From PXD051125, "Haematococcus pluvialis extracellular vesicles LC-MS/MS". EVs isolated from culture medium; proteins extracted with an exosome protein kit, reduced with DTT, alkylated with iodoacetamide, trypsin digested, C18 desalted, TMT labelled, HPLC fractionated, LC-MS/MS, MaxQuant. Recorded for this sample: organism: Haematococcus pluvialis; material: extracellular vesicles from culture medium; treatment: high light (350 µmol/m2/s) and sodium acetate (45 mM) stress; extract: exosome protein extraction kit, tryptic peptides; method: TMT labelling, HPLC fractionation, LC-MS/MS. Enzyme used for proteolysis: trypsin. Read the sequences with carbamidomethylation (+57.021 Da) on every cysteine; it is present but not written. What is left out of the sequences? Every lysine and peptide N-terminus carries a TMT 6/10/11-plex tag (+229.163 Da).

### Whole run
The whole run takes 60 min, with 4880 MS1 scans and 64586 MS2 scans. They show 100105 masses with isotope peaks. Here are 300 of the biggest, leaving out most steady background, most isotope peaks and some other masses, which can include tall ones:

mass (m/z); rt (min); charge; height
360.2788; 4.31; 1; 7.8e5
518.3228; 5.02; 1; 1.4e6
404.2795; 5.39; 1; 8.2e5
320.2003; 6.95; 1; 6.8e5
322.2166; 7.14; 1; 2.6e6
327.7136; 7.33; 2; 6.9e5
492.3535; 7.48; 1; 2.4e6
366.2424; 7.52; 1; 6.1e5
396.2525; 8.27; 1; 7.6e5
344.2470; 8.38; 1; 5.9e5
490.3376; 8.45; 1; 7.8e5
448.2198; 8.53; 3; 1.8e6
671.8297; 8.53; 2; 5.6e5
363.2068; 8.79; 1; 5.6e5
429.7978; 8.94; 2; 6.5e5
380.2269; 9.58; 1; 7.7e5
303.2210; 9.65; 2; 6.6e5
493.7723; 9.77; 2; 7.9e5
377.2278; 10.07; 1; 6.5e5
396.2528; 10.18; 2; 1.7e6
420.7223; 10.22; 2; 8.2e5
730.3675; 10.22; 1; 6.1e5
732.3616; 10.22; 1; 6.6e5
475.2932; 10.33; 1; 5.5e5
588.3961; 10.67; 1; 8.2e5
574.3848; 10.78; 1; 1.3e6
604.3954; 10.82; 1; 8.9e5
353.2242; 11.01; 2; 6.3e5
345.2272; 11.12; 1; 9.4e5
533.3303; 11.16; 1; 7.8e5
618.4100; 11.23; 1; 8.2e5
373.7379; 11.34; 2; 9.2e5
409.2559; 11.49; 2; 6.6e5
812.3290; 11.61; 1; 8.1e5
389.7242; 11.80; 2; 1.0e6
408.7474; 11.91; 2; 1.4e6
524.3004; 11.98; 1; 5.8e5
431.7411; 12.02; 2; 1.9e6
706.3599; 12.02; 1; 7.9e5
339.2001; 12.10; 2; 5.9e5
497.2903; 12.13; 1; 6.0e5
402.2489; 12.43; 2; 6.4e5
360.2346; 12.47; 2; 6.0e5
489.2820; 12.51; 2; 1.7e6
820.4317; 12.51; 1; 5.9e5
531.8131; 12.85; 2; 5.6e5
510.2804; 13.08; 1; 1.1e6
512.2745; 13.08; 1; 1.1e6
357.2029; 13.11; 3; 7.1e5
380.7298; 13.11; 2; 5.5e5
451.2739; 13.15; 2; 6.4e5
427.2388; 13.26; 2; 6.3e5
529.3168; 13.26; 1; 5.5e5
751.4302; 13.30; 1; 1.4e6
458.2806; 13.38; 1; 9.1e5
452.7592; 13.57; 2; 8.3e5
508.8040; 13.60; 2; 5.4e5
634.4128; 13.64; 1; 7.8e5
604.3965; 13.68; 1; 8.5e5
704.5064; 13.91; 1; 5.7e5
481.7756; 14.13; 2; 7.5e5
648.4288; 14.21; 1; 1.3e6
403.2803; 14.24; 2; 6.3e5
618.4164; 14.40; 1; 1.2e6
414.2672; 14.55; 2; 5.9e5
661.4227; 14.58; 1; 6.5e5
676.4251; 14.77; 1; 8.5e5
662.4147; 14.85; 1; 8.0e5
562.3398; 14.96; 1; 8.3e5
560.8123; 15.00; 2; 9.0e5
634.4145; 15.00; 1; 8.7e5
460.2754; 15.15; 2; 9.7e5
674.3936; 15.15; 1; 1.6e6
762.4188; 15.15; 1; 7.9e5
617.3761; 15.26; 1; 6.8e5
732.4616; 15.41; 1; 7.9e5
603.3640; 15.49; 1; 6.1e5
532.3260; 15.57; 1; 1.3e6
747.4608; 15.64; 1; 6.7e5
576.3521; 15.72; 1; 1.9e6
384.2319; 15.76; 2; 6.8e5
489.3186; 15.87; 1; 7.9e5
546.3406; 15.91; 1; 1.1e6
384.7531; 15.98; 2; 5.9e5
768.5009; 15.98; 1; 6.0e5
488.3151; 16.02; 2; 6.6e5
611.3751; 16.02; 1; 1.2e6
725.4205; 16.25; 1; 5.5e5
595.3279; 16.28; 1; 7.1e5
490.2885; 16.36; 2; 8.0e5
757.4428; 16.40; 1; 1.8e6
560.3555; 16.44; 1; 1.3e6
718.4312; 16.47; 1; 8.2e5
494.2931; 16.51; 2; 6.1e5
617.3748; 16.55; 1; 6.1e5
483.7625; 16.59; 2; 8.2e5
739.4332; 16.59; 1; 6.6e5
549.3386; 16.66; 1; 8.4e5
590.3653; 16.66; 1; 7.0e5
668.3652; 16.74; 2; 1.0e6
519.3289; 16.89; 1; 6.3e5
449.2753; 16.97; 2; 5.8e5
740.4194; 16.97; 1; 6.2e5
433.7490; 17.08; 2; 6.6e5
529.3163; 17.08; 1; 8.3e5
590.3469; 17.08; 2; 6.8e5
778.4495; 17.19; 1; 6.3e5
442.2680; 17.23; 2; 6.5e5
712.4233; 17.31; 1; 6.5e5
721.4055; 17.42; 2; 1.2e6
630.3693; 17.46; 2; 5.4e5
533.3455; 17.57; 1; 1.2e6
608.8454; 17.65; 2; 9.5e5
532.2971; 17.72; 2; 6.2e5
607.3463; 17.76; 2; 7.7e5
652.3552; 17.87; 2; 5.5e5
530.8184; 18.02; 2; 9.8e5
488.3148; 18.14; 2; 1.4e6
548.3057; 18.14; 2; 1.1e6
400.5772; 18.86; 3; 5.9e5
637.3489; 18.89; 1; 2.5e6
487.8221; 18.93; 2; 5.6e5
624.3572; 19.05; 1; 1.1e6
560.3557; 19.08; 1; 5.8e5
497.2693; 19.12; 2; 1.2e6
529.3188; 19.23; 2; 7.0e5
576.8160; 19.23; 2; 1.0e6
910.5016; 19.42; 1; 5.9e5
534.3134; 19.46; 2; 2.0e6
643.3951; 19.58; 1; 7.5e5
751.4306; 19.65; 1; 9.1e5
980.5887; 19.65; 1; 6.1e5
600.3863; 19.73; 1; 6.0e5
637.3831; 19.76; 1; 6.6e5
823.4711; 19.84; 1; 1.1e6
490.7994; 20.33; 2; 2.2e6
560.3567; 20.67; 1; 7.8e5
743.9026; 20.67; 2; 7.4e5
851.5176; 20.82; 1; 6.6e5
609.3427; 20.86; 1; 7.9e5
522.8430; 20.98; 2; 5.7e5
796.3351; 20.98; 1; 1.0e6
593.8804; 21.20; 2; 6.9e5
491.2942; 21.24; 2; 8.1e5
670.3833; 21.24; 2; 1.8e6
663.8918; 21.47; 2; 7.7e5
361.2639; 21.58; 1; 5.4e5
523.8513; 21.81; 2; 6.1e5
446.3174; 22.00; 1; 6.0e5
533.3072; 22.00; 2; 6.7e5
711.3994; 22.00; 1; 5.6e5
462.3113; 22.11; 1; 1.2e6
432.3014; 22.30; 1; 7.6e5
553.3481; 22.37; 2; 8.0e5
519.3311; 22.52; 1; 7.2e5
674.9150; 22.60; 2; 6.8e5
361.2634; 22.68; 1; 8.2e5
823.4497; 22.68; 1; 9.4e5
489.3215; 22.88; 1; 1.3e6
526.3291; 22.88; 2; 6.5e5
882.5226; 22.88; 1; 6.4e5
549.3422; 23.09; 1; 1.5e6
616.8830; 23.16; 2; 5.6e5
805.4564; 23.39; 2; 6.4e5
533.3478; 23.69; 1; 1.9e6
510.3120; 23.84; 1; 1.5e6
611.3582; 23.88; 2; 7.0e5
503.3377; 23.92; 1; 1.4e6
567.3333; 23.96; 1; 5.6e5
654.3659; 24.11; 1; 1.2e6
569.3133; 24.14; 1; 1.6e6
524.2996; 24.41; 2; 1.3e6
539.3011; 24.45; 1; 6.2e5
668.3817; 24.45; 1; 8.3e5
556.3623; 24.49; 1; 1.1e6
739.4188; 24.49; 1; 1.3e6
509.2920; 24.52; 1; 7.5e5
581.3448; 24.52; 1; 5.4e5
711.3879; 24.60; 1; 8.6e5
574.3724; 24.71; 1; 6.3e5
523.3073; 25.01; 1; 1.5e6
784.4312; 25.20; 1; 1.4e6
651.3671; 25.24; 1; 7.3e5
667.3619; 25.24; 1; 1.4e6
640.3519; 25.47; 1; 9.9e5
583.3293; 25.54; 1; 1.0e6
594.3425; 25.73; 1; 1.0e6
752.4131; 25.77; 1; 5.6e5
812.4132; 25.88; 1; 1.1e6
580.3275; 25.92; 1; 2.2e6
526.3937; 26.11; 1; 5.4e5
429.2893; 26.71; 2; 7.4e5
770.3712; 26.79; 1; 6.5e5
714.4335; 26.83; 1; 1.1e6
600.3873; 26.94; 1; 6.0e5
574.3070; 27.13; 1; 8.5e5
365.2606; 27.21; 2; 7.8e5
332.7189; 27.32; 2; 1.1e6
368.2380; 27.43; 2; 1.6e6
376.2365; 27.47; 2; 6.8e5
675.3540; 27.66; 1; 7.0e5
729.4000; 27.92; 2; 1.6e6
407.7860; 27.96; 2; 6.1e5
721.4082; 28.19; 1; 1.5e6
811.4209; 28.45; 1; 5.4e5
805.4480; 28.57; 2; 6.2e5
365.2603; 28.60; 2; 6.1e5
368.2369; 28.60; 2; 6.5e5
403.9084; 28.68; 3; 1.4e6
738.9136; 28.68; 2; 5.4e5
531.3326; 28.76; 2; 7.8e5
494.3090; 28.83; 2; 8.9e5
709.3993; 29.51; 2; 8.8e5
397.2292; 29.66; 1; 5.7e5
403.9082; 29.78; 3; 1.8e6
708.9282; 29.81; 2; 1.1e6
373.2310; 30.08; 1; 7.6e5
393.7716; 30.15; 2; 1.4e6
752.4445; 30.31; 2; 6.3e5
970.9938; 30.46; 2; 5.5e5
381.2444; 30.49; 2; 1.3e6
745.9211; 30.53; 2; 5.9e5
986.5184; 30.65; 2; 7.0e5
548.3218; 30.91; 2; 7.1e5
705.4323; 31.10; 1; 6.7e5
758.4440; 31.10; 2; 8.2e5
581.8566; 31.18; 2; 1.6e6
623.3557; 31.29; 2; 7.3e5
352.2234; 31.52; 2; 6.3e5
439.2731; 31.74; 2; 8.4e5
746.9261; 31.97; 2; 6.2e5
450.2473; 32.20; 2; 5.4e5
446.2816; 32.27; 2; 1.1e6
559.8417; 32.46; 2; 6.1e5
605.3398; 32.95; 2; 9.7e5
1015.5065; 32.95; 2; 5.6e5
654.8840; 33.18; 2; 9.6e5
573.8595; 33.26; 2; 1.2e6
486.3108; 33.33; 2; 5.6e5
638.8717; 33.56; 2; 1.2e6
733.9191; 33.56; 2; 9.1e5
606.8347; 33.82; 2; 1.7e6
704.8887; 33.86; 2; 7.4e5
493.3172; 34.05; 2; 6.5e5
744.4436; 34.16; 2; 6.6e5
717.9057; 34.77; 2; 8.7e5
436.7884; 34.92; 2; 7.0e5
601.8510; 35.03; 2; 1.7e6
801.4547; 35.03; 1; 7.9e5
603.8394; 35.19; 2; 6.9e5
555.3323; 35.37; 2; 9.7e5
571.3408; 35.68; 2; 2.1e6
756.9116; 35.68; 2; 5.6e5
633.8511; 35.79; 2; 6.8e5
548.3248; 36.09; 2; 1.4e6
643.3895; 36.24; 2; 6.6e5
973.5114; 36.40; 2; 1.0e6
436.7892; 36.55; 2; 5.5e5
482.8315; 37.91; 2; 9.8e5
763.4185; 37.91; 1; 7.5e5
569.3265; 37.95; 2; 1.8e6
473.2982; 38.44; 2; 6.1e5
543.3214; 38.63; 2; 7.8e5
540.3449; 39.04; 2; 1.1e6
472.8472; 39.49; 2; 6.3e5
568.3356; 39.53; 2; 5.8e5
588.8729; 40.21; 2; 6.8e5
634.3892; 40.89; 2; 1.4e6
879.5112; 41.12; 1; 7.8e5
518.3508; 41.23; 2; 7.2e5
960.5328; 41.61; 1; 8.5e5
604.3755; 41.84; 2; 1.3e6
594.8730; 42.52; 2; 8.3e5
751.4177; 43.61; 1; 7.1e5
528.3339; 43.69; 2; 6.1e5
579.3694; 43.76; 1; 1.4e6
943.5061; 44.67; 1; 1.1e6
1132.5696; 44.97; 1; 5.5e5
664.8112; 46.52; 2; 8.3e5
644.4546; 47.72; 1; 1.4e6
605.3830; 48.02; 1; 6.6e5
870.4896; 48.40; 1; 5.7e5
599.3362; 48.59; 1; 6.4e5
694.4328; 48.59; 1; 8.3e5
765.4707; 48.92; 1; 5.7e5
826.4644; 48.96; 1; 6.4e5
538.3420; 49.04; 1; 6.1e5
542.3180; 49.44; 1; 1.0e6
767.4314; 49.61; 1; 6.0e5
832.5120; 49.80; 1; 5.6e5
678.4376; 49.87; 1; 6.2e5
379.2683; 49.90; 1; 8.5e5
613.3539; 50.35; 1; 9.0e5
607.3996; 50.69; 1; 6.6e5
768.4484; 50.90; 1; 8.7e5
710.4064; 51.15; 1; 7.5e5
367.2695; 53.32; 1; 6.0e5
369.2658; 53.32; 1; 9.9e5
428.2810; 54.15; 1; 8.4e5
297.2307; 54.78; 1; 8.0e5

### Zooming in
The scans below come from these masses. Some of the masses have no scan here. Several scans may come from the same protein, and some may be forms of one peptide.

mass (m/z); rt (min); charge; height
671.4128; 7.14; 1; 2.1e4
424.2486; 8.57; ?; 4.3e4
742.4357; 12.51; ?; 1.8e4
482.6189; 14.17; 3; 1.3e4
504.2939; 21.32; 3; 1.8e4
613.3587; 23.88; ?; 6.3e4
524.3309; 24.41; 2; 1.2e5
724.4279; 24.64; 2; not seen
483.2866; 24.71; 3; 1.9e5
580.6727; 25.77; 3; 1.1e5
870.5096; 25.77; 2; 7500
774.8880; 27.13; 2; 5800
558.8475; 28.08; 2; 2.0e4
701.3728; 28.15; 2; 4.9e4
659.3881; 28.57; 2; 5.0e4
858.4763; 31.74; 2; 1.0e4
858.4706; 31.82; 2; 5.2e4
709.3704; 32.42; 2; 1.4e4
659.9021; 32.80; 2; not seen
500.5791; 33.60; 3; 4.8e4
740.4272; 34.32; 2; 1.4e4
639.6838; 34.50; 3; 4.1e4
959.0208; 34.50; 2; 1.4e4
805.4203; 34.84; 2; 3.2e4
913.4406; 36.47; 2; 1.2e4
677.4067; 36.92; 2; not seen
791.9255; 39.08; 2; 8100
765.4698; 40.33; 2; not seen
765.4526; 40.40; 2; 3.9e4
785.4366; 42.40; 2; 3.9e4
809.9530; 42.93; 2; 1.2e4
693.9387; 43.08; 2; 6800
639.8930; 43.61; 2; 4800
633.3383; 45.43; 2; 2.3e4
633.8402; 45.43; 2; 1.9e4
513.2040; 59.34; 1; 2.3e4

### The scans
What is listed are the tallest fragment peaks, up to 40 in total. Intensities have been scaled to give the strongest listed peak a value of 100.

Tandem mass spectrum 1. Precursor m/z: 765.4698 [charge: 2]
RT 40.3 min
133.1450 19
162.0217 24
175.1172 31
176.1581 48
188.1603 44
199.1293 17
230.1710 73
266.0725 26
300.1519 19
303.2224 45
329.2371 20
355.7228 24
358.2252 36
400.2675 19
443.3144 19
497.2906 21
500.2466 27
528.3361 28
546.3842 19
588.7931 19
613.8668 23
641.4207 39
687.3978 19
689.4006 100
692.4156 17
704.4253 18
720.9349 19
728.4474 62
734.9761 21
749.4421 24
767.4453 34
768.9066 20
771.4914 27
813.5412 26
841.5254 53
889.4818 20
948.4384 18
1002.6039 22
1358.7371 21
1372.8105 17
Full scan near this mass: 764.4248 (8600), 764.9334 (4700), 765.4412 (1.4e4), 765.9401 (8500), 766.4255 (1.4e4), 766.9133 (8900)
Annotated peaks:
230.1710,tag ion
358.2252,b2
443.3144,a3
528.3361,b4
613.8668,y10-NH3++
641.4207,b5
689.4006,y4
728.4474,b6
813.5412,a7
841.5254,b7
1002.6039,y7
Peptide call: GALGLSIPSEK
ID confidence: high, 98%
Source protein: Pyruvate kinase (HaLaN_06264, A0A699YSZ4, Haematococcus lacustris)

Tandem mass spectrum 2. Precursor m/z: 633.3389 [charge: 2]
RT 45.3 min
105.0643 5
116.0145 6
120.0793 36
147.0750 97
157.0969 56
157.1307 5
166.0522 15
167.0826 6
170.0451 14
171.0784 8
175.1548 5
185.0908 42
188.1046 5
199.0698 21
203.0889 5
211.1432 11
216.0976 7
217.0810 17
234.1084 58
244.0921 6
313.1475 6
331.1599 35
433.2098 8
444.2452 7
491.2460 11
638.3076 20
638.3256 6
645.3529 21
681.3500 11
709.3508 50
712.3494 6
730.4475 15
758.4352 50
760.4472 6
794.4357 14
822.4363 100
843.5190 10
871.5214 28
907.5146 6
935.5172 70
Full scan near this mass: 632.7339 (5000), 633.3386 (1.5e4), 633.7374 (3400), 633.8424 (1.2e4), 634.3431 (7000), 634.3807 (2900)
Annotated peaks:
120.0793,immonium F
147.0750,y1
157.0969,int. PS-CO
167.0826,int. PS-H2O
185.0908,int. PS
211.1432,int. LP
216.0976,y2-H2O
217.0810,y2-NH3
234.1084,y2
313.1475,y3-H2O
331.1599,y3
444.2452,y4
491.2460,b2
645.3529,b4-CH4SO
709.3508,b4
758.4352,b5-CH4SO
794.4357,a5
822.4363,b5
871.5214,b6-CH4SO
935.5172,b6
Peptide call: NM(ox)FALLPSQ
ID confidence: high, 99%
Source protein: Protein kinase domain-containing protein (HaLaN_31340, A0A6A0AJC9, Haematococcus lacustris)

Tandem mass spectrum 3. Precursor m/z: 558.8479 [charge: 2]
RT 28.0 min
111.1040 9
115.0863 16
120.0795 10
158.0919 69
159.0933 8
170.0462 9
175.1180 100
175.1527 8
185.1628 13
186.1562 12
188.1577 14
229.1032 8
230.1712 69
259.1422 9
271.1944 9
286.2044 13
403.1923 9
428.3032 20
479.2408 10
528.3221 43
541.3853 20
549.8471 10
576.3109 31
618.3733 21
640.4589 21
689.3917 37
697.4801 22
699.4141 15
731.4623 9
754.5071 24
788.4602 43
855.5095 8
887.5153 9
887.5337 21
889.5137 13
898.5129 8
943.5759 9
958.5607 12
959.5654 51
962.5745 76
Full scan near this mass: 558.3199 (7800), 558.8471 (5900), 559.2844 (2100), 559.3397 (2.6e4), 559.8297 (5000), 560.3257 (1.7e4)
Annotated peaks:
158.0919,y1-NH3
159.0933,y1-NH3 13C
175.1180,y1
230.1712,tag ion
259.1422,y2-NH3
403.1923,y4-NH3
428.3032,b2
541.3853,b3
549.8471,prec-H2O++
576.3109,y6
640.4589,b4
689.3917,y7
697.4801,b5
754.5071,b6
788.4602,y8
Peptide call: VVLVGGSTR
ID confidence: high, 99%
Source protein: Heat shock protein 70 (H2DQ69, Haematococcus lacustris)

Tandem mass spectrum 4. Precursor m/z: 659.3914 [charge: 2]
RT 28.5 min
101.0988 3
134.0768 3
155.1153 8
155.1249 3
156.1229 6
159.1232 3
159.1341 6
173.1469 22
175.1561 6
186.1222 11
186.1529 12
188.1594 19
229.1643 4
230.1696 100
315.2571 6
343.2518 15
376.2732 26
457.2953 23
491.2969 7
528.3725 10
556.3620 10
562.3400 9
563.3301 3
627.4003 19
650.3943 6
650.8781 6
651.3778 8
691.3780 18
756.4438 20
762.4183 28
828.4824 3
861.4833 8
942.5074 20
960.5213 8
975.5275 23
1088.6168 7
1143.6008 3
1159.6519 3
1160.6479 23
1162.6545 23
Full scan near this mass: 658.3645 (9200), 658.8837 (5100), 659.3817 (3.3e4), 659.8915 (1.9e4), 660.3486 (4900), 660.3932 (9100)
Annotated peaks:
230.1696,tag ion
315.2571,a1
343.2518,b1
376.2732,y1
457.2953,b2
491.2969,y2
528.3725,a3
556.3620,b3
627.4003,b4
650.8781,prec-NH3++
651.3778,prec-NH3++ 13C
691.3780,y4
762.4183,y5
861.4833,y6
942.5074,b7
975.5275,y7
Peptide call: LNVAAEDK
ID confidence: fairly high, 95%
Could also be: LNVAEADK - very low, 5%
Source protein: a variant or close relative of Heat shock protein 70 (H2DQ69, Haematococcus lacustris)

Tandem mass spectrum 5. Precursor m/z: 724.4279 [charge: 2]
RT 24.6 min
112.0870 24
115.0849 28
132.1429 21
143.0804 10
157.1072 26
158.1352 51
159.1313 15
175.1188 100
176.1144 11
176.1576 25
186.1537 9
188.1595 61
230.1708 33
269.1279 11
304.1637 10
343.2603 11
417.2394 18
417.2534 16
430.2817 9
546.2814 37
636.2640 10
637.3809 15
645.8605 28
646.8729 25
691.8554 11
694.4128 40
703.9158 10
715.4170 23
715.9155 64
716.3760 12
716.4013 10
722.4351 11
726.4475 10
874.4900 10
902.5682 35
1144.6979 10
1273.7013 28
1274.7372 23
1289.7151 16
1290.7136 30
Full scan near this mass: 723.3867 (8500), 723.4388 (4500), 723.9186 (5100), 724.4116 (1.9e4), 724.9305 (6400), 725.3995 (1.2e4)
Annotated peaks:
112.0870,immonium R-NH3
157.1072,y1-H2O
175.1188,y1
230.1708,tag ion
304.1637,y2
343.2603,b1
417.2394,y3
430.2817,b2
546.2814,y4
637.3809,b7++
715.4170,prec-H2O++
715.9155,prec-NH3++
902.5682,b4
1144.6979,b6
Peptide call: LSKDEIER
ID confidence: high, 99%
Source protein: Heat shock protein 70 (H2DQ69, Haematococcus lacustris)

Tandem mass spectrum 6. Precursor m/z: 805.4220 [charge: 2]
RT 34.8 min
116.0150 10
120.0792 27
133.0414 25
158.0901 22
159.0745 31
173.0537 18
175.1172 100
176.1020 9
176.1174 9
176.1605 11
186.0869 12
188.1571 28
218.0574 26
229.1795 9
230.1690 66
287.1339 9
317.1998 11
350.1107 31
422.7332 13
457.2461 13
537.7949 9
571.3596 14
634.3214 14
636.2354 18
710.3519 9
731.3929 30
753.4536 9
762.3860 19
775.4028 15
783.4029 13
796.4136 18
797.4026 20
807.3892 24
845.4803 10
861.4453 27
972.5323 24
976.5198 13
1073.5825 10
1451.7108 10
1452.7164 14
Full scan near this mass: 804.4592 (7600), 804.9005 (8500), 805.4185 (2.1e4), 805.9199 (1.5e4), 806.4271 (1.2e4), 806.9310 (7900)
Annotated peaks:
120.0792,immonium F
158.0901,y1-NH3
175.1172,y1
230.1690,tag ion
287.1339,y2-NH3
317.1998,b1
457.2461,y4-NH3
634.3214,b4
762.3860,b5
796.4136,prec-H2O++
861.4453,b6
976.5198,y8
Peptide call: SSTEQVFQLGER
ID confidence: medium, 75%
Source protein: Vacuolar protein sorting-associated protein 52 homolog (HaLaN_24812, A0A6A0A3B4, Haematococcus lacustris), if the peptide is right

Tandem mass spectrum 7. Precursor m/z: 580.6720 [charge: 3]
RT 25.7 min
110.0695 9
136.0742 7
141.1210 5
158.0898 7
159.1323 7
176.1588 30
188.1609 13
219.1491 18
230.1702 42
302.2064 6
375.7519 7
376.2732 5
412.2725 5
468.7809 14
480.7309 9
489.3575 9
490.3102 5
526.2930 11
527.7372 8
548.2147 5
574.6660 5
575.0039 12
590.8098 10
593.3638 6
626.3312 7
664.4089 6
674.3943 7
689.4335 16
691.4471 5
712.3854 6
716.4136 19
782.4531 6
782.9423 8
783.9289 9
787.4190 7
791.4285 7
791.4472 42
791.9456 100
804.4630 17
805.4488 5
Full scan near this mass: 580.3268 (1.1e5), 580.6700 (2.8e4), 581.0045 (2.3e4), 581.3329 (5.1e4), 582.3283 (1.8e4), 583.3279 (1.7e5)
Annotated peaks:
136.0742,immonium Y
230.1702,tag ion
375.7519,b2++
376.2732,y1
468.7809,b4++
489.3575,y2
526.2930,b5++
574.6660,prec-H2O+++
575.0039,prec-NH3+++
590.8098,b6++
626.3312,b7++
674.3943,y8++
689.4335,y4
804.4630,y5
Peptide call: YKADDEALK
ID confidence: high, 99%
Source protein: Heat shock protein 70 (H2DQ69, Haematococcus lacustris)

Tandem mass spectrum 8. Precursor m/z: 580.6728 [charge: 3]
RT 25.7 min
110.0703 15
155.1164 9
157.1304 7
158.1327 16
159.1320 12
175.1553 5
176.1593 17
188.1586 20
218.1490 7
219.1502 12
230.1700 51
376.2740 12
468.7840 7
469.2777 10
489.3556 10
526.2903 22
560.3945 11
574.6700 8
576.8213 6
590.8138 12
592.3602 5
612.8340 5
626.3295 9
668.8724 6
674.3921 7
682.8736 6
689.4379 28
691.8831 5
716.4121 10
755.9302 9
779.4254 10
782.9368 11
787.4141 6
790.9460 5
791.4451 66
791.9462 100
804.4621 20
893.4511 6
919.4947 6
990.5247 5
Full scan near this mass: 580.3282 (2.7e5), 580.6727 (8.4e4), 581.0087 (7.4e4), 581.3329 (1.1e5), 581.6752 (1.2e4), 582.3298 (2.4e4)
The same precursor as scan 7 and at about the same time. The peaks in common include scan 7's b5++, b6++, b7++, y1, y2, y4, y5 and y8++.
Annotated peaks:
230.1700,tag ion
376.2740,y1
468.7840,b4++
489.3556,y2
526.2903,b5++
560.3945,y3
574.6700,prec-H2O+++
590.8138,b6++
626.3295,b7++
674.3921,y8++
682.8736,b8++
689.4379,y4
804.4621,y5
919.4947,y6
990.5247,y7
Peptide call: YKADDEALK
ID confidence: high, 99%
Source protein: Heat shock protein 70 (H2DQ69, Haematococcus lacustris)

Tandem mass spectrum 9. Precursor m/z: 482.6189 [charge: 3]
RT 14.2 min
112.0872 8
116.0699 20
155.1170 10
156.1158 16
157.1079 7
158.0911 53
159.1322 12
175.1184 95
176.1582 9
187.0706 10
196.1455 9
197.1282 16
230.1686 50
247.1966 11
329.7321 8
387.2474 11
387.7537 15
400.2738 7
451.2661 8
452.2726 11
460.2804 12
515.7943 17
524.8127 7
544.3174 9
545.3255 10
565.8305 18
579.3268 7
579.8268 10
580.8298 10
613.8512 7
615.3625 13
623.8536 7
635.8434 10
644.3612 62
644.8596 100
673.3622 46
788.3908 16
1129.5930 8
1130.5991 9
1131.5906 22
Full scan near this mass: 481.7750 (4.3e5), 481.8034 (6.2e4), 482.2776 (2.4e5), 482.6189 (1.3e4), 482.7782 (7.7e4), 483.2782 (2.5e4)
Annotated peaks:
112.0872,immonium R-NH3
157.1079,y1-H2O
158.0911,y1-NH3
175.1184,y1
230.1686,tag ion
329.7321,b2++
387.2474,b3++
515.7943,b5++
544.3174,y4
579.8268,b6++
673.3622,y5
788.3908,y6
Peptide call: KADEQQLR
ID confidence: high, 99%
Source protein: HDAC_interact domain-containing protein (HaLaN_14668, A0A699Z5W1, Haematococcus lacustris)

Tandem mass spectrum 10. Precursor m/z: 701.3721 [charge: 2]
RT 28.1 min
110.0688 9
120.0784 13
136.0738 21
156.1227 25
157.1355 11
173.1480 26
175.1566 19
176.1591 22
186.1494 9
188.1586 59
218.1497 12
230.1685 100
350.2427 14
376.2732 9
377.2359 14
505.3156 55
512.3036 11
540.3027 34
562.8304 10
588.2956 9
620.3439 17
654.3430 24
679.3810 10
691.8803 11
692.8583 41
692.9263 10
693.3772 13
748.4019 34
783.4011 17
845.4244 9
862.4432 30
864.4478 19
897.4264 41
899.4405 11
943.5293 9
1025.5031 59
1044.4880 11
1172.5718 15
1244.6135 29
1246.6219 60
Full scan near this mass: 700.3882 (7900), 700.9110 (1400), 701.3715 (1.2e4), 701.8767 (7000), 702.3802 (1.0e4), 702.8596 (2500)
Annotated peaks:
120.0784,immonium F
136.0738,immonium Y
230.1685,tag ion
376.2732,y1
377.2359,b1
505.3156,y2
512.3036,a2
540.3027,b2
620.3439,y3
654.3430,b3
692.8583,prec-NH3++
748.4019,y4
845.4244,y5-NH3
862.4432,y5
897.4264,b5
1025.5031,y6
Peptide call: FYNQDEK
ID confidence: high, 99%
Source protein: CYTH domain-containing protein (HaLaN_20623, A0A699ZPJ3, Haematococcus lacustris)

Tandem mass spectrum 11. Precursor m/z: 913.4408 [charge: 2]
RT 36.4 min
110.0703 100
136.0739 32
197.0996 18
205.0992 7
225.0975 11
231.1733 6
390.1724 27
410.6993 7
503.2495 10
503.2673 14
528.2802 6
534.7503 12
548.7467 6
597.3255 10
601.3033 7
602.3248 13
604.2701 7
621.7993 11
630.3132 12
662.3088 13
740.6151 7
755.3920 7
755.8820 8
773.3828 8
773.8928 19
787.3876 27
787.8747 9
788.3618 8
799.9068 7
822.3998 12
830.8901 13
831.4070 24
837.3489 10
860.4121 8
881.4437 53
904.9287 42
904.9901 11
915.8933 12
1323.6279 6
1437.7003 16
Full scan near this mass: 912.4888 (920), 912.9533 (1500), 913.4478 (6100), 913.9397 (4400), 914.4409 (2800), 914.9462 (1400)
Annotated peaks:
110.0703,immonium H
136.0739,immonium Y
197.0996,int. HS-CO
225.0975,int. HS
390.1724,y3
503.2673,y4
601.3033,b4
602.3248,y5
604.2701,y10-H2O++
787.3876,b12++
822.3998,b13-NH3++
830.8901,b13++
904.9287,prec-NH3++
1323.6279,b10
Peptide call: NAEGAM(ox)NYQVIHSF
ID confidence: medium, 70%
Source protein: Pyruvate kinase (HaLaN_06264, A0A699YSZ4, Haematococcus lacustris), if the peptide is right

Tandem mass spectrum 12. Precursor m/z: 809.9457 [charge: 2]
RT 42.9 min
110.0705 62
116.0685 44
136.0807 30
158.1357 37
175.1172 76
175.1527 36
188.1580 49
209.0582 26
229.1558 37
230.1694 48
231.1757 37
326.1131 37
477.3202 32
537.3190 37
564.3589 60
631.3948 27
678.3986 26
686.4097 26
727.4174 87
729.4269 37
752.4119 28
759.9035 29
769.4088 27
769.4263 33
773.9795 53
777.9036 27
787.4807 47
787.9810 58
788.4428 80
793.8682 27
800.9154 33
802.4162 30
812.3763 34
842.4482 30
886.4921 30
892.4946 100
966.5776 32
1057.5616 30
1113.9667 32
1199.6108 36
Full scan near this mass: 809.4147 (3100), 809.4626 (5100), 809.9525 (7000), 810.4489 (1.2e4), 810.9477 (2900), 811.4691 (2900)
Annotated peaks:
230.1694,tag ion
477.3202,y2
537.3190,a3
564.3589,y3
678.3986,b4
727.4174,y4
842.4482,y5
892.4946,b6
Peptide call: TSFLVDYSTK
ID confidence: fairly high, 90%
Source protein: Pyruvate kinase (HaLaN_06264, A0A699YSZ4, Haematococcus lacustris)

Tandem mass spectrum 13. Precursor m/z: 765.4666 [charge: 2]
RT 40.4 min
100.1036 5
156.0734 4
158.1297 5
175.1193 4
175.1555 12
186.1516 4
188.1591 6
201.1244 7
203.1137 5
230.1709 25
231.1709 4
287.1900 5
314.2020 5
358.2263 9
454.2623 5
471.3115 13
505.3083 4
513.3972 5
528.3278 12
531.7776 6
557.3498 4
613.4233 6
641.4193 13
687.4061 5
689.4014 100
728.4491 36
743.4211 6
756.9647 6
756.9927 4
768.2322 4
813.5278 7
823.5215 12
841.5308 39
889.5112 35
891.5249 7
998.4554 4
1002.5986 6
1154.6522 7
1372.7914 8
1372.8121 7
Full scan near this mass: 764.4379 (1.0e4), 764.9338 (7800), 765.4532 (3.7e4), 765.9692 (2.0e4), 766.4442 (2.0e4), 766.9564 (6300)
The same precursor as scan 1 and at about the same time. Recurring here: scan 1's b2, b4, b5, b6, b7, y4 and y7.
Annotated peaks:
201.1244,int. LS
230.1709,tag ion
287.1900,b1
358.2263,b2
471.3115,b3
505.3083,y2
528.3278,b4
613.4233,a5
641.4193,b5
689.4014,y4
728.4491,b6
756.9647,prec-NH3++
823.5215,b7-H2O
841.5308,b7
889.5112,y6
1002.5986,y7
1154.6522,b10
Peptide call: GALGLSIPSEK
ID confidence: high, 99%
Source protein: Pyruvate kinase (HaLaN_06264, A0A699YSZ4, Haematococcus lacustris)

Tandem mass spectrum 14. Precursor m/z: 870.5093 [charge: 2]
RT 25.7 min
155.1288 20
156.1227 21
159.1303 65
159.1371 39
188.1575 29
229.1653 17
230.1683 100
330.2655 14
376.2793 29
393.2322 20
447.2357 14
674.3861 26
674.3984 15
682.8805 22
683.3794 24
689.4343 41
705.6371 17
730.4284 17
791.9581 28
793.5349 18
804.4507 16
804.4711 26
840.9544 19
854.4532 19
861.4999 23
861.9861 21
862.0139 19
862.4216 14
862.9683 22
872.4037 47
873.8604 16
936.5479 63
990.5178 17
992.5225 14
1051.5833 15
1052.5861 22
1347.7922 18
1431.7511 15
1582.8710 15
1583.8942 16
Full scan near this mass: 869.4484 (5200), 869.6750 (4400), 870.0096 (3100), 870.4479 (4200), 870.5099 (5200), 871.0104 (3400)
Same neutral mass as scan 8, in a different charge state and at about the same time. The peaks in common include scan 8's b8++, y1, y4, y5, y7 and y8++.
Annotated peaks:
230.1683,tag ion
376.2793,y1
393.2322,b1
674.3984,y8++
682.8805,b8++
683.3794,b8++ 13C
689.4343,y4
793.5349,a3
804.4711,y5
861.4999,prec-H2O++
861.9861,prec-NH3++
936.5479,b4
990.5178,y7
1051.5833,b5
1347.7922,y8
Peptide call: YKADDEALK
ID confidence: fairly high, 90%
Source protein: Heat shock protein 70 (H2DQ69, Haematococcus lacustris)

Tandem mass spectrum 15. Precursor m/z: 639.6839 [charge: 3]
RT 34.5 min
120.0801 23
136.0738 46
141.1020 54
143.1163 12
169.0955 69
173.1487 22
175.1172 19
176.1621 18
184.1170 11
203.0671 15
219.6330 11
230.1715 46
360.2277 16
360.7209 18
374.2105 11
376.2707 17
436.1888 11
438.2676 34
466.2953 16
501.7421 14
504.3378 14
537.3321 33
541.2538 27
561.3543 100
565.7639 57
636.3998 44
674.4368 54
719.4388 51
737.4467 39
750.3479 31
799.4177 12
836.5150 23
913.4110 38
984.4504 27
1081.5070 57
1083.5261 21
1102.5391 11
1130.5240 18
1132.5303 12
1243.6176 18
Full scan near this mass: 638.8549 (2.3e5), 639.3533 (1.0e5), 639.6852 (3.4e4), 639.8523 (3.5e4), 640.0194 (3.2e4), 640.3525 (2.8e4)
Annotated peaks:
120.0801,immonium F
136.0738,immonium Y
141.1020,int. PA-CO
169.0955,int. PA
175.1172,y1
184.1170,b1++
219.6330,b2++
374.2105,y3
438.2676,b2
537.3321,b3
541.2538,y9++
636.3998,b4
719.4388,b5-H2O
737.4467,b5
750.3479,y6
799.4177,b13-NH3++
836.5150,b6
913.4110,y7
984.4504,y8
1081.5070,y9
Peptide call: HAVVTVPAYFNDAQR
ID confidence: fairly high, 90%
Source protein: a variant or close relative of Heat shock protein 70 (H2DQ69, Haematococcus lacustris)

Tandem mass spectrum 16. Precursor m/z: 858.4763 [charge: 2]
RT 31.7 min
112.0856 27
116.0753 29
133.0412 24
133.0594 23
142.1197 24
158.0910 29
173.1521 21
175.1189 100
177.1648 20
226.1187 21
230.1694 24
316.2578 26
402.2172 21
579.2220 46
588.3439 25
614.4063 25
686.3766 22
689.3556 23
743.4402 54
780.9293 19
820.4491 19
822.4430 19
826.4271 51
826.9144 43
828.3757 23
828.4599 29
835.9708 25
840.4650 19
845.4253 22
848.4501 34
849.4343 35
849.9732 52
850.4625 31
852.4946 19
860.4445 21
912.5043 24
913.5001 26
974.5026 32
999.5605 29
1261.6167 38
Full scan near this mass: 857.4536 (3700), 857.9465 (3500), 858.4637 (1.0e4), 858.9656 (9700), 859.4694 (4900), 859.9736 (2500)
Annotated peaks:
112.0856,immonium R-NH3
158.0910,y1-NH3
175.1189,y1
230.1694,tag ion
588.3439,y5
614.4063,b4
743.4402,b5
849.9732,prec-NH3++
999.5605,b7
Peptide call: LLGTEQQEQLATR
ID confidence: low, 45%
Could also be: LIGTEQQEQLATR - low, 45%
Source protein: Uncharacterized protein (HaLaN_04450, A0A699YGQ6, Haematococcus lacustris)

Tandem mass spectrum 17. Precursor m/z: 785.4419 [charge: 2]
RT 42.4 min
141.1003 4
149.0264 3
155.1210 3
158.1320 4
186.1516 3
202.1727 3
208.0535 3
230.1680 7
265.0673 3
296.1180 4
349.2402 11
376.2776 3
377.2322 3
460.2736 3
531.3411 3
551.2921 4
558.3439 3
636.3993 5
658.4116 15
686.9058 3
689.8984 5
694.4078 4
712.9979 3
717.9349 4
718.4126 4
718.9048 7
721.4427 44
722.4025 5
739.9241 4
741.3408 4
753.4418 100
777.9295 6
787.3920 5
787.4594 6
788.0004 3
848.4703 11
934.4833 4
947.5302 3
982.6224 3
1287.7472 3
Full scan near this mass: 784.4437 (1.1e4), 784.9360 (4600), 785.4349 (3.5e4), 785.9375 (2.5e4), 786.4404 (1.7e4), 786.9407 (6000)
Annotated peaks:
230.1680,tag ion
349.2402,a1
376.2776,y1
377.2322,b1
460.2736,b2-CH4SO
636.3993,y3
658.4116,b4-CH4SO
694.4078,a4
722.4025,b4
753.4418,prec-CH4SO++
848.4703,y5
934.4833,b6
947.5302,y6
Peptide call: FM(ox)VVPDM(ox)LK
ID confidence: fairly high, 90%
Source protein: Small nuclear ribonucleoprotein Sm D3 (HaLaN_13613, A0A699ZCS8, Haematococcus lacustris)

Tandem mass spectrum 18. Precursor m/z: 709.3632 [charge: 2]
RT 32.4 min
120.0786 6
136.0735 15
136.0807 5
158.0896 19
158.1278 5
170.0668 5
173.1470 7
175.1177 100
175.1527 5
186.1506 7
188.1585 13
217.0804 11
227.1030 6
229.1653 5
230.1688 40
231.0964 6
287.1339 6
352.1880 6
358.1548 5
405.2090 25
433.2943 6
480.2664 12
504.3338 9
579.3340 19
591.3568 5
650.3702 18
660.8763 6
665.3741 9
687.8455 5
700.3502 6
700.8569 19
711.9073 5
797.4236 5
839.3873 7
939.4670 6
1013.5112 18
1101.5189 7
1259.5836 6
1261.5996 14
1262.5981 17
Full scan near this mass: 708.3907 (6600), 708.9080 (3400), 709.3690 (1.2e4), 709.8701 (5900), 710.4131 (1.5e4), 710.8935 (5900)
Annotated peaks:
120.0786,immonium F
136.0735,immonium Y
158.0896,y1-NH3
175.1177,y1
217.0804,int. TD
230.1688,tag ion
231.0964,int. TE
287.1339,y2-NH3
405.2090,y3
480.2664,b2
579.3340,b3
650.3702,b4
700.3502,prec-H2O++
839.3873,y7
1013.5112,b7
1101.5189,y9
Peptide call: SYVAFTDTER
ID confidence: high, 99%
Source protein: Heat shock protein 70 (H2DQ69, Haematococcus lacustris)

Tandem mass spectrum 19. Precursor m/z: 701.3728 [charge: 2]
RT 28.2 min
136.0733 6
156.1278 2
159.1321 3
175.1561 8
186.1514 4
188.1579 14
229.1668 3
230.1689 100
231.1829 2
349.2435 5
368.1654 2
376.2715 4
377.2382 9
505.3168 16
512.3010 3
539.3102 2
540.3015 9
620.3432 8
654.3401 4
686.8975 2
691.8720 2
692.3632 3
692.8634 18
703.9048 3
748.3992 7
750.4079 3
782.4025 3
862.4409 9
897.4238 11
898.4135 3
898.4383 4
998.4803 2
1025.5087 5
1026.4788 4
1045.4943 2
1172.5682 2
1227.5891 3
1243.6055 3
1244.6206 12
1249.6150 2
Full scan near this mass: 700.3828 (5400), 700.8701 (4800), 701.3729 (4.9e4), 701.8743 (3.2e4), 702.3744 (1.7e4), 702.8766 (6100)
The same precursor as scan 10 and at about the same time. Recurring here: that scan's b3, b5, y1, y2, y3, y4, y5 and y6.
Annotated peaks:
136.0733,immonium Y
230.1689,tag ion
349.2435,a1
376.2715,y1
377.2382,b1
505.3168,y2
512.3010,a2
540.3015,b2
620.3432,y3
654.3401,b3
692.3632,prec-H2O++
692.8634,prec-NH3++
748.3992,y4
782.4025,b4
862.4409,y5
897.4238,b5
998.4803,a6
1025.5087,y6
1026.4788,b6
Peptide call: FYNQDEK
ID confidence: high, 99%
Source protein: CYTH domain-containing protein (HaLaN_20623, A0A699ZPJ3, Haematococcus lacustris)

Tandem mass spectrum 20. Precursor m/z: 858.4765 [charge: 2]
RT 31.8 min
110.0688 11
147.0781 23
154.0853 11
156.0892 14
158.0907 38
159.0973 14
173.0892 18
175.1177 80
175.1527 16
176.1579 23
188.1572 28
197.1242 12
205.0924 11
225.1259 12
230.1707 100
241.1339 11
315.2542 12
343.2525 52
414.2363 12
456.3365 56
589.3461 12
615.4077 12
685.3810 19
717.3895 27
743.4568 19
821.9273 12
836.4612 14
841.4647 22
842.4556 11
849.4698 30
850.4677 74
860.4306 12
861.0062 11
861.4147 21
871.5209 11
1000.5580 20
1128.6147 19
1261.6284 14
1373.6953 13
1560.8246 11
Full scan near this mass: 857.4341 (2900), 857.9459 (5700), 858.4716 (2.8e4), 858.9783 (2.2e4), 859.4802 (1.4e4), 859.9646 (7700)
Annotated peaks:
158.0907,y1-NH3
175.1177,y1
230.1707,tag ion
315.2542,a1
343.2525,b1
414.2363,int. QLAT
456.3365,b2
717.3895,y6
743.4568,b5
849.4698,prec-H2O++
871.5209,b6
1128.6147,b8
1373.6953,y12
Peptide call: LLGTEQQEQLATR
ID confidence: low, 50%
Could also be: LIGTEQQEQLATR - low, 50%
Source protein: Uncharacterized protein (HaLaN_04450, A0A699YGQ6, Haematococcus lacustris)

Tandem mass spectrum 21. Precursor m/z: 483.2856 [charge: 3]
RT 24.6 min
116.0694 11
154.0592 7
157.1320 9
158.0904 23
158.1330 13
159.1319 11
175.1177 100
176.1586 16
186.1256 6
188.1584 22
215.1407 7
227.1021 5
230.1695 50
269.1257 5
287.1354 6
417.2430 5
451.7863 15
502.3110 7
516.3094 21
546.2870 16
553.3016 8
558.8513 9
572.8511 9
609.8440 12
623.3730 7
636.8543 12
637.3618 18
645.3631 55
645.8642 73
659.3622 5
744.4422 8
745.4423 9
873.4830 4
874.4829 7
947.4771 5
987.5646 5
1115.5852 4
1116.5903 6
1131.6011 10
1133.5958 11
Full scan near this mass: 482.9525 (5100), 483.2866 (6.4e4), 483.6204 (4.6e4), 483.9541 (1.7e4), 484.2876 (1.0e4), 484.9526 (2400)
Same neutral mass as scan 5, at another charge and at about the same time. Recurring here: that scan's y1, y3 and y4.
Annotated peaks:
158.0904,y1-NH3
175.1177,y1
230.1695,tag ion
287.1354,y2-NH3
417.2430,y3
451.7863,b4++
516.3094,b5++
546.2870,y4
553.3016,y7++
572.8511,b6++
637.3618,b7++
Peptide call: LSKDEIER
ID confidence: high, 98%
Source protein: Heat shock protein 70 (H2DQ69, Haematococcus lacustris)

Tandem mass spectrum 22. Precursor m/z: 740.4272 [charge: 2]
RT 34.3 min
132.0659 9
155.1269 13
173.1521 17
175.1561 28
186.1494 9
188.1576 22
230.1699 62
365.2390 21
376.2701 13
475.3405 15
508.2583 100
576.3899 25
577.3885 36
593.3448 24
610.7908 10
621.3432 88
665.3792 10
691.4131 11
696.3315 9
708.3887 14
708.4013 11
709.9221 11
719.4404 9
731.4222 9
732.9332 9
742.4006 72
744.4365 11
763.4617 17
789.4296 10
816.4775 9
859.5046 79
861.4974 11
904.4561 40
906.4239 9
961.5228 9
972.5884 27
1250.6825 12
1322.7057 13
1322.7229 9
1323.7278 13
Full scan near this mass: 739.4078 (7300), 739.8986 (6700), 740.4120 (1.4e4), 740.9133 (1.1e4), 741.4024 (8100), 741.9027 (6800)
Annotated peaks:
230.1699,tag ion
365.2390,a1
376.2701,y1
475.3405,y2
508.2583,b2
576.3899,y3
593.3448,a3
621.3432,b3
691.4131,y4
731.4222,prec-H2O++
744.4365,y5-H2O
789.4296,b5
859.5046,y6
904.4561,b6
972.5884,y7
Peptide call: YDLPADTVK
ID confidence: high, 99%
Source protein: ABC transporter domain-containing protein (HaLaN_23897, A0A6A0A0M8, Haematococcus lacustris)

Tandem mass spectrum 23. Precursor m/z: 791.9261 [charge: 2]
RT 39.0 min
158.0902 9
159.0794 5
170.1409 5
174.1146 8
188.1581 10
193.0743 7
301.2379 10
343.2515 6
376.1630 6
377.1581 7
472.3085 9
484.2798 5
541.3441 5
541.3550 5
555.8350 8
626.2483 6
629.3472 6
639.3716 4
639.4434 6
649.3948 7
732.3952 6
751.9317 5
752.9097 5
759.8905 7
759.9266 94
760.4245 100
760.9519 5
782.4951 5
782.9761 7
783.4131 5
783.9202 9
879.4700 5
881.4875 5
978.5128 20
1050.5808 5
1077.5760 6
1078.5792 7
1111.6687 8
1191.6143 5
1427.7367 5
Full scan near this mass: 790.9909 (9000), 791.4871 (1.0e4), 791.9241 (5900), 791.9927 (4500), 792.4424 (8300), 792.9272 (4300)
Annotated peaks:
158.0902,y1-NH3
301.2379,a1
376.1630,y3-NH3
541.3441,y5-CH4SO
759.9266,prec-CH4SO++
760.4245,prec-CH4SO++ 13C
783.4131,prec-NH3++
978.5128,b7
1077.5760,b8
1078.5792,b8 13C
Peptide call: VLSGYNDVIM(ox)AR
ID confidence: low, 60%
Source protein: ornithine carbamoyltransferase (HaLaN_18587, A0A699ZGG2, Haematococcus lacustris), if the peptide is right

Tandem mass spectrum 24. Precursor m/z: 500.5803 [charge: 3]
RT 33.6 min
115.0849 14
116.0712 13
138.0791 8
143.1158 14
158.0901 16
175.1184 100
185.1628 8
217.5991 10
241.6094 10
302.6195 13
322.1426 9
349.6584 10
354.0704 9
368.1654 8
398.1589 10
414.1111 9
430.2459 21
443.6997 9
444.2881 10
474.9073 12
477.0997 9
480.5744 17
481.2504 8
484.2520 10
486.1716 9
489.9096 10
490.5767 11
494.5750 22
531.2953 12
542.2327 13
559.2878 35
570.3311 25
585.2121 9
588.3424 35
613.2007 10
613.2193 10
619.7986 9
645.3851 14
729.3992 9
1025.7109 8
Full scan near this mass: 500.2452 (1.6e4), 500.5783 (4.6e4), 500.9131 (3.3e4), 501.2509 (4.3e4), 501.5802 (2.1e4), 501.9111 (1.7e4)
Annotated peaks: none made
Peptide call: none found

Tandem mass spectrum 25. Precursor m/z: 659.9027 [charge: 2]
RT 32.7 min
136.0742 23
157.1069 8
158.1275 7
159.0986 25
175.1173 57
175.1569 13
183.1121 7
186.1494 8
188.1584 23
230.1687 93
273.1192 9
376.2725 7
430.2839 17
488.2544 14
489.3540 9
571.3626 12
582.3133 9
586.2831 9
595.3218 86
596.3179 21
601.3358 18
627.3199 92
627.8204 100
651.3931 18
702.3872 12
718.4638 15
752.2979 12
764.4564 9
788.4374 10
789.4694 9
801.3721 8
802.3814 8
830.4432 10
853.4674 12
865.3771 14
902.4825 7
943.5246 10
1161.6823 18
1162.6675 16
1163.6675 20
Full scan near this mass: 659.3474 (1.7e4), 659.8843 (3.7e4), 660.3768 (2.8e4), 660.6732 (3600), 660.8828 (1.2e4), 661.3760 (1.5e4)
Annotated peaks:
230.1687,tag ion
376.2725,y1
488.2544,b2
489.3540,y2
601.3358,b3
651.3931,prec-NH3++
702.3872,b4
718.4638,y4
830.4432,b5
943.5246,b6
Peptide call: EELTQLK
ID confidence: fairly high, 90%
Source protein: Uncharacterized protein (HaLaN_04450, A0A699YGQ6, Haematococcus lacustris)

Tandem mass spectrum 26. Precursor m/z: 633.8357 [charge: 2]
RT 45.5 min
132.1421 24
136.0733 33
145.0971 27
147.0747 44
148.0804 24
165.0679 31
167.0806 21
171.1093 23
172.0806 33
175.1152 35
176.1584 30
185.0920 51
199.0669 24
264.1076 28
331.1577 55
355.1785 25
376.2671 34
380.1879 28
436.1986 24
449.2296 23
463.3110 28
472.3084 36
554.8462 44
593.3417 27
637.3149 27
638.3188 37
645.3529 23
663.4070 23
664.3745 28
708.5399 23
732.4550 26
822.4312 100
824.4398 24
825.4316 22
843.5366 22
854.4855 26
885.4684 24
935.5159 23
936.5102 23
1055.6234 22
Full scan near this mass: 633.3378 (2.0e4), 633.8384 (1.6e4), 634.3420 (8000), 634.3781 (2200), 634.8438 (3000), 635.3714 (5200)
Annotated peaks:
147.0747,y1
331.1577,y3
638.3188,b3
645.3529,b4-CH4SO
822.4312,b5
935.5159,b6
Peptide call: NM(ox)FALLPSQ via the M+1 peak
ID confidence: fairly high, 90%
Source protein: Protein kinase domain-containing protein (HaLaN_31340, A0A6A0AJC9, Haematococcus lacustris)

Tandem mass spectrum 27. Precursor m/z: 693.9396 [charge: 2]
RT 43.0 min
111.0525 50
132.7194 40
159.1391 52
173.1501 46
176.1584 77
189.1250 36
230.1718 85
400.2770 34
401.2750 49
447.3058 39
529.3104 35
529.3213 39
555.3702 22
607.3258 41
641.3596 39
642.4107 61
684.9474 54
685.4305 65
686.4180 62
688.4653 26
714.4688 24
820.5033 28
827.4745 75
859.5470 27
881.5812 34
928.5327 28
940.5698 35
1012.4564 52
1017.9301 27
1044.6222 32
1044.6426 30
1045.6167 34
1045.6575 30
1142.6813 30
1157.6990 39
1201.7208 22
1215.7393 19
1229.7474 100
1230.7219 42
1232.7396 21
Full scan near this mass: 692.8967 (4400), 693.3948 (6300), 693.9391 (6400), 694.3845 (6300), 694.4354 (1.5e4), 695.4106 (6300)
Annotated peaks:
230.1718,tag ion
400.2770,b2
447.3058,y2
529.3213,b3
642.4107,b4
684.9474,prec-H2O++
685.4305,prec-NH3++
688.4653,y4
827.4745,b6
940.5698,b7
1044.6222,y8
1045.6167,y8 13C
Peptide call: LGELGQLAK
ID confidence: high, 99%
Source protein: 5-methyltetrahydropteroyltriglutamate--homocysteine S-methyltransferase (HaLaN_25643, A0A6A0A4J9, Haematococcus lacustris)

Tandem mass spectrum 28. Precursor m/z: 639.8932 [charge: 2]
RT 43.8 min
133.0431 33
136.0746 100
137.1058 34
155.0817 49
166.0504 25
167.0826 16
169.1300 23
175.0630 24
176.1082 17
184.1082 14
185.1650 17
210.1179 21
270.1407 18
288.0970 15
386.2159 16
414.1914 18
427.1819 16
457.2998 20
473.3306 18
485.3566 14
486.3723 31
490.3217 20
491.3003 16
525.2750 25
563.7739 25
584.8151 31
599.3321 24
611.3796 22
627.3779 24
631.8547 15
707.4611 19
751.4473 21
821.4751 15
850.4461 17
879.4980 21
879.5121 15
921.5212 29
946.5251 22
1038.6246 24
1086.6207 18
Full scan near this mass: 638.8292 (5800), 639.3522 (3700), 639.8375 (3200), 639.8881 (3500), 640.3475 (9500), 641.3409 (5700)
Annotated peaks: none made
Peptide call: unassigned

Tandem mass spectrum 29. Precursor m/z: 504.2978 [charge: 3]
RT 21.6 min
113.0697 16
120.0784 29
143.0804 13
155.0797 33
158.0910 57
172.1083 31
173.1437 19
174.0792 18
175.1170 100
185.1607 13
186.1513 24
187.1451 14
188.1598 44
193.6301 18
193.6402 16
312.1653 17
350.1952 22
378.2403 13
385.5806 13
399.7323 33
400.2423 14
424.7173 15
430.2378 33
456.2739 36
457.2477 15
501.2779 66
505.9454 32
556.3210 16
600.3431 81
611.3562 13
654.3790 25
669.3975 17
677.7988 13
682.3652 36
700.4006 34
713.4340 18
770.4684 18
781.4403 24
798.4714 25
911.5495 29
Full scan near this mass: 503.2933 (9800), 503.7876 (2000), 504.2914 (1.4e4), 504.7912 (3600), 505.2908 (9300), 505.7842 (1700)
Annotated peaks:
155.0797,int. PG
158.0910,y1-NH3
175.1170,y1
193.6402,b1++
312.1653,y3-NH3
399.7323,b5++
430.2378,y4
456.2739,b6++
501.2779,y5
600.3431,y6
682.3652,b4-NH3
713.4340,y7
770.4684,a5
781.4403,b5-NH3
798.4714,b5
911.5495,b6
Peptide call: RSPEVIVATPGR
ID confidence: high, 99%
Source protein: Uncharacterized protein (HaLaN_07863, A0A699Z9L5, Haematococcus lacustris)

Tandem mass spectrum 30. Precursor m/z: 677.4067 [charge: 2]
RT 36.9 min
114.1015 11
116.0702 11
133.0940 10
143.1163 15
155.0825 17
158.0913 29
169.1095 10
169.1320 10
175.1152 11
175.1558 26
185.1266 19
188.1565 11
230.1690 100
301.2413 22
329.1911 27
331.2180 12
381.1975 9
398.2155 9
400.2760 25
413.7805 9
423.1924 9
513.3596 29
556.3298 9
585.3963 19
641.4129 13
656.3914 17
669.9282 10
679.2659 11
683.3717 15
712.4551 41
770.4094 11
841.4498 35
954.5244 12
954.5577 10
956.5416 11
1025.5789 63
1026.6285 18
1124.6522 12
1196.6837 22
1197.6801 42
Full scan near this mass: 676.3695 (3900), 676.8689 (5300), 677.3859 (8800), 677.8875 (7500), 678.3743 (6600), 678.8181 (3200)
Annotated peaks:
158.0913,y1-NH3
230.1690,tag ion
301.2413,a1
329.1911,y3
400.2760,b2
513.3596,b3
641.4129,b5
712.4551,b6
770.4094,y8
841.4498,y9
954.5244,y10
1025.5789,y11
Peptide call: VAIAGALAEGPR
ID confidence: high, 99%
Source protein: ABC transporter domain-containing protein (HaLaN_23897, A0A6A0A0M8, Haematococcus lacustris)

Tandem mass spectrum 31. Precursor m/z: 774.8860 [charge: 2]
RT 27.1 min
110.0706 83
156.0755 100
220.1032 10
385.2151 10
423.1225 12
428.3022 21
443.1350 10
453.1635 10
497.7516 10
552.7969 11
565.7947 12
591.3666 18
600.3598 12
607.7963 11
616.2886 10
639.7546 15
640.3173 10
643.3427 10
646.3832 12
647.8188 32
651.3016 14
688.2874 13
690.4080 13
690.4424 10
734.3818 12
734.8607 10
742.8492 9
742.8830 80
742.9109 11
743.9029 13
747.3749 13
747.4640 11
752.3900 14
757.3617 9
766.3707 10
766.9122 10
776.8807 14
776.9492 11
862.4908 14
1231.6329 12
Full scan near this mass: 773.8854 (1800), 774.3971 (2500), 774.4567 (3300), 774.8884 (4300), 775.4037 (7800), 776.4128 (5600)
Annotated peaks:
110.0706,immonium H
156.0755,y1
428.3022,b2
591.3666,b3
690.4424,b4
742.8830,prec-CH4SO++
747.4640,b5
766.3707,prec-NH3++
862.4908,b6
Peptide call: VVYVGDGNNM(ox)VH
ID confidence: high, 99%
Source protein: ornithine carbamoyltransferase (HaLaN_18587, A0A699ZGG2, Haematococcus lacustris)

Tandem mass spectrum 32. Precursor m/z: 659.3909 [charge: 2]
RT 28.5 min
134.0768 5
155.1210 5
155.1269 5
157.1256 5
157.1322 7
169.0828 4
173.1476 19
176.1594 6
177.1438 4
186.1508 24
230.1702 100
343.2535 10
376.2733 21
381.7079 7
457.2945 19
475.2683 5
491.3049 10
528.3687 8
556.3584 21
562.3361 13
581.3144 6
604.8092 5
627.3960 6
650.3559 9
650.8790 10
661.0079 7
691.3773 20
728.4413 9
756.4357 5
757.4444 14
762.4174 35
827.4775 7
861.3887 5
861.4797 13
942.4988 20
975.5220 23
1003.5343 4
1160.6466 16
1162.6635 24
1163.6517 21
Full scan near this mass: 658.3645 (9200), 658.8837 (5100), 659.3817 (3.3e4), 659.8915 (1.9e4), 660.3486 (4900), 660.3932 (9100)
Same precursor as scan 4 and at about the same time. The peaks in common include scan 4's b4, b7, y1, y2, y4, y5, y6 and y7.
Annotated peaks:
230.1702,tag ion
343.2535,b1
376.2733,y1
381.7079,y5++
457.2945,b2
491.3049,y2
528.3687,a3
556.3584,b3
627.3960,b4
650.8790,prec-NH3++
691.3773,y4
762.4174,y5
827.4775,b6
861.4797,y6
942.4988,b7
975.5220,y7
Peptide call: LNVAAEDK
ID confidence: fairly high, 95%
Source protein: a variant or close relative of Heat shock protein 70 (H2DQ69, Haematococcus lacustris)

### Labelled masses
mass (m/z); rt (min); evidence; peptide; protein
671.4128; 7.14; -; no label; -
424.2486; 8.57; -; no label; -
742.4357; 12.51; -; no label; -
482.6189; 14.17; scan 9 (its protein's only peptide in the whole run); KADEQQLR; HDAC_interact domain-containing protein (A0A699Z5W1) (rests on one peptide)
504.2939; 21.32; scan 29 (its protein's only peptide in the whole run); RSPEVIVATPGR; Uncharacterized protein (A0A699Z9L5) (rests on one peptide)
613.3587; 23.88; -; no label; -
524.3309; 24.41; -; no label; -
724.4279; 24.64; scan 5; LSKDEIER; Heat shock protein 70 (H2DQ69)
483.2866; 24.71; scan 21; LSKDEIER; Heat shock protein 70 (H2DQ69)
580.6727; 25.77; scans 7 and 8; YKADDEALK; Heat shock protein 70 (H2DQ69)
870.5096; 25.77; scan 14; YKADDEALK; Heat shock protein 70 (H2DQ69)
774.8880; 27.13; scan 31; VVYVGDGNNM(ox)VH; ornithine carbamoyltransferase (A0A699ZGG2)
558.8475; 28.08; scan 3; VVLVGGSTR; Heat shock protein 70 (H2DQ69)
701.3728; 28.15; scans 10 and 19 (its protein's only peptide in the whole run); FYNQDEK; CYTH domain-containing protein (A0A699ZPJ3) (rests on one peptide)
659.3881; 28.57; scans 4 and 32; LNVAAEDK; a variant or close relative of Heat shock protein 70 (H2DQ69)
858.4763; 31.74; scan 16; LLGTEQQEQLATR (I or L uncertain); Uncharacterized protein (A0A699YGQ6)
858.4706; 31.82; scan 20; LLGTEQQEQLATR (I or L uncertain); Uncharacterized protein (A0A699YGQ6)
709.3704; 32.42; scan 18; SYVAFTDTER; Heat shock protein 70 (H2DQ69)
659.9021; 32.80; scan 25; EELTQLK; Uncharacterized protein (A0A699YGQ6)
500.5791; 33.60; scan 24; no label; -
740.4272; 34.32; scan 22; YDLPADTVK; ABC transporter domain-containing protein (A0A6A0A0M8)
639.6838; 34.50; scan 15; HAVVTVPAYFNDAQR; a variant or close relative of Heat shock protein 70 (H2DQ69)
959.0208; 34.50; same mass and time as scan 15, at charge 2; HAVVTVPAYFNDAQR; a variant or close relative of Heat shock protein 70 (H2DQ69)
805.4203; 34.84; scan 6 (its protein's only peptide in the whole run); SSTEQVFQLGER (uncertain); Vacuolar protein sorting-associated protein 52 homolog (A0A6A0A3B4), if the peptide is right (rests on one peptide)
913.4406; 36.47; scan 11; NAEGAM(ox)NYQVIHSF (uncertain); Pyruvate kinase (A0A699YSZ4), if the peptide is right
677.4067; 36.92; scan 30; VAIAGALAEGPR; ABC transporter domain-containing protein (A0A6A0A0M8)
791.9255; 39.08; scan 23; VLSGYNDVIM(ox)AR (uncertain); ornithine carbamoyltransferase (A0A699ZGG2), if the peptide is right
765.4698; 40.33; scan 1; GALGLSIPSEK; Pyruvate kinase (A0A699YSZ4)
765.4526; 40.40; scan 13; GALGLSIPSEK; Pyruvate kinase (A0A699YSZ4)
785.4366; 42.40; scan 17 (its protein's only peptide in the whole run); FM(ox)VVPDM(ox)LK; Small nuclear ribonucleoprotein Sm D3 (A0A699ZCS8) (rests on one peptide)
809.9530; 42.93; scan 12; TSFLVDYSTK; Pyruvate kinase (A0A699YSZ4)
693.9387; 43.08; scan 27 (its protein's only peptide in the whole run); LGELGQLAK; 5-methyltetrahydropteroyltriglutamate--homocysteine S-methyltransferase (A0A6A0A4J9) (rests on one peptide)
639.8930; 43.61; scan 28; no label; -
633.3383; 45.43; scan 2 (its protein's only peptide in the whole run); NM(ox)FALLPSQ; Protein kinase domain-containing protein (A0A6A0AJC9) (rests on one peptide)
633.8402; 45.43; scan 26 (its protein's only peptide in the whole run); NM(ox)FALLPSQ via the M+1 peak; Protein kinase domain-containing protein (A0A6A0AJC9) (rests on one peptide)
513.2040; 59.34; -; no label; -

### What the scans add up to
- Scans 1, 12 and 13: 2 peptides of Pyruvate kinase (HaLaN_06264, A0A699YSZ4, Haematococcus lacustris). These scans cover residues 80-89 and 269-279 of its 503 residues. Scan 11 may belong here too.
- Scans 3, 4, 5, 7, 8, 14, 15, 18, 21 and 32: 6 peptides of Heat shock protein 70 (H2DQ69, Haematococcus lacustris) or of its close relatives.
- Scans 16, 20 and 25: 2 peptides of Uncharacterized protein (HaLaN_04450, A0A699YGQ6, Haematococcus lacustris). These scans cover residues 77-83 and 91-103 of its 692 residues.
- Scans 22 and 30: 2 peptides of ABC transporter domain-containing protein (HaLaN_23897, A0A6A0A0M8, Haematococcus lacustris). These scans cover residues 77-85 and 116-127 of its 273 residues.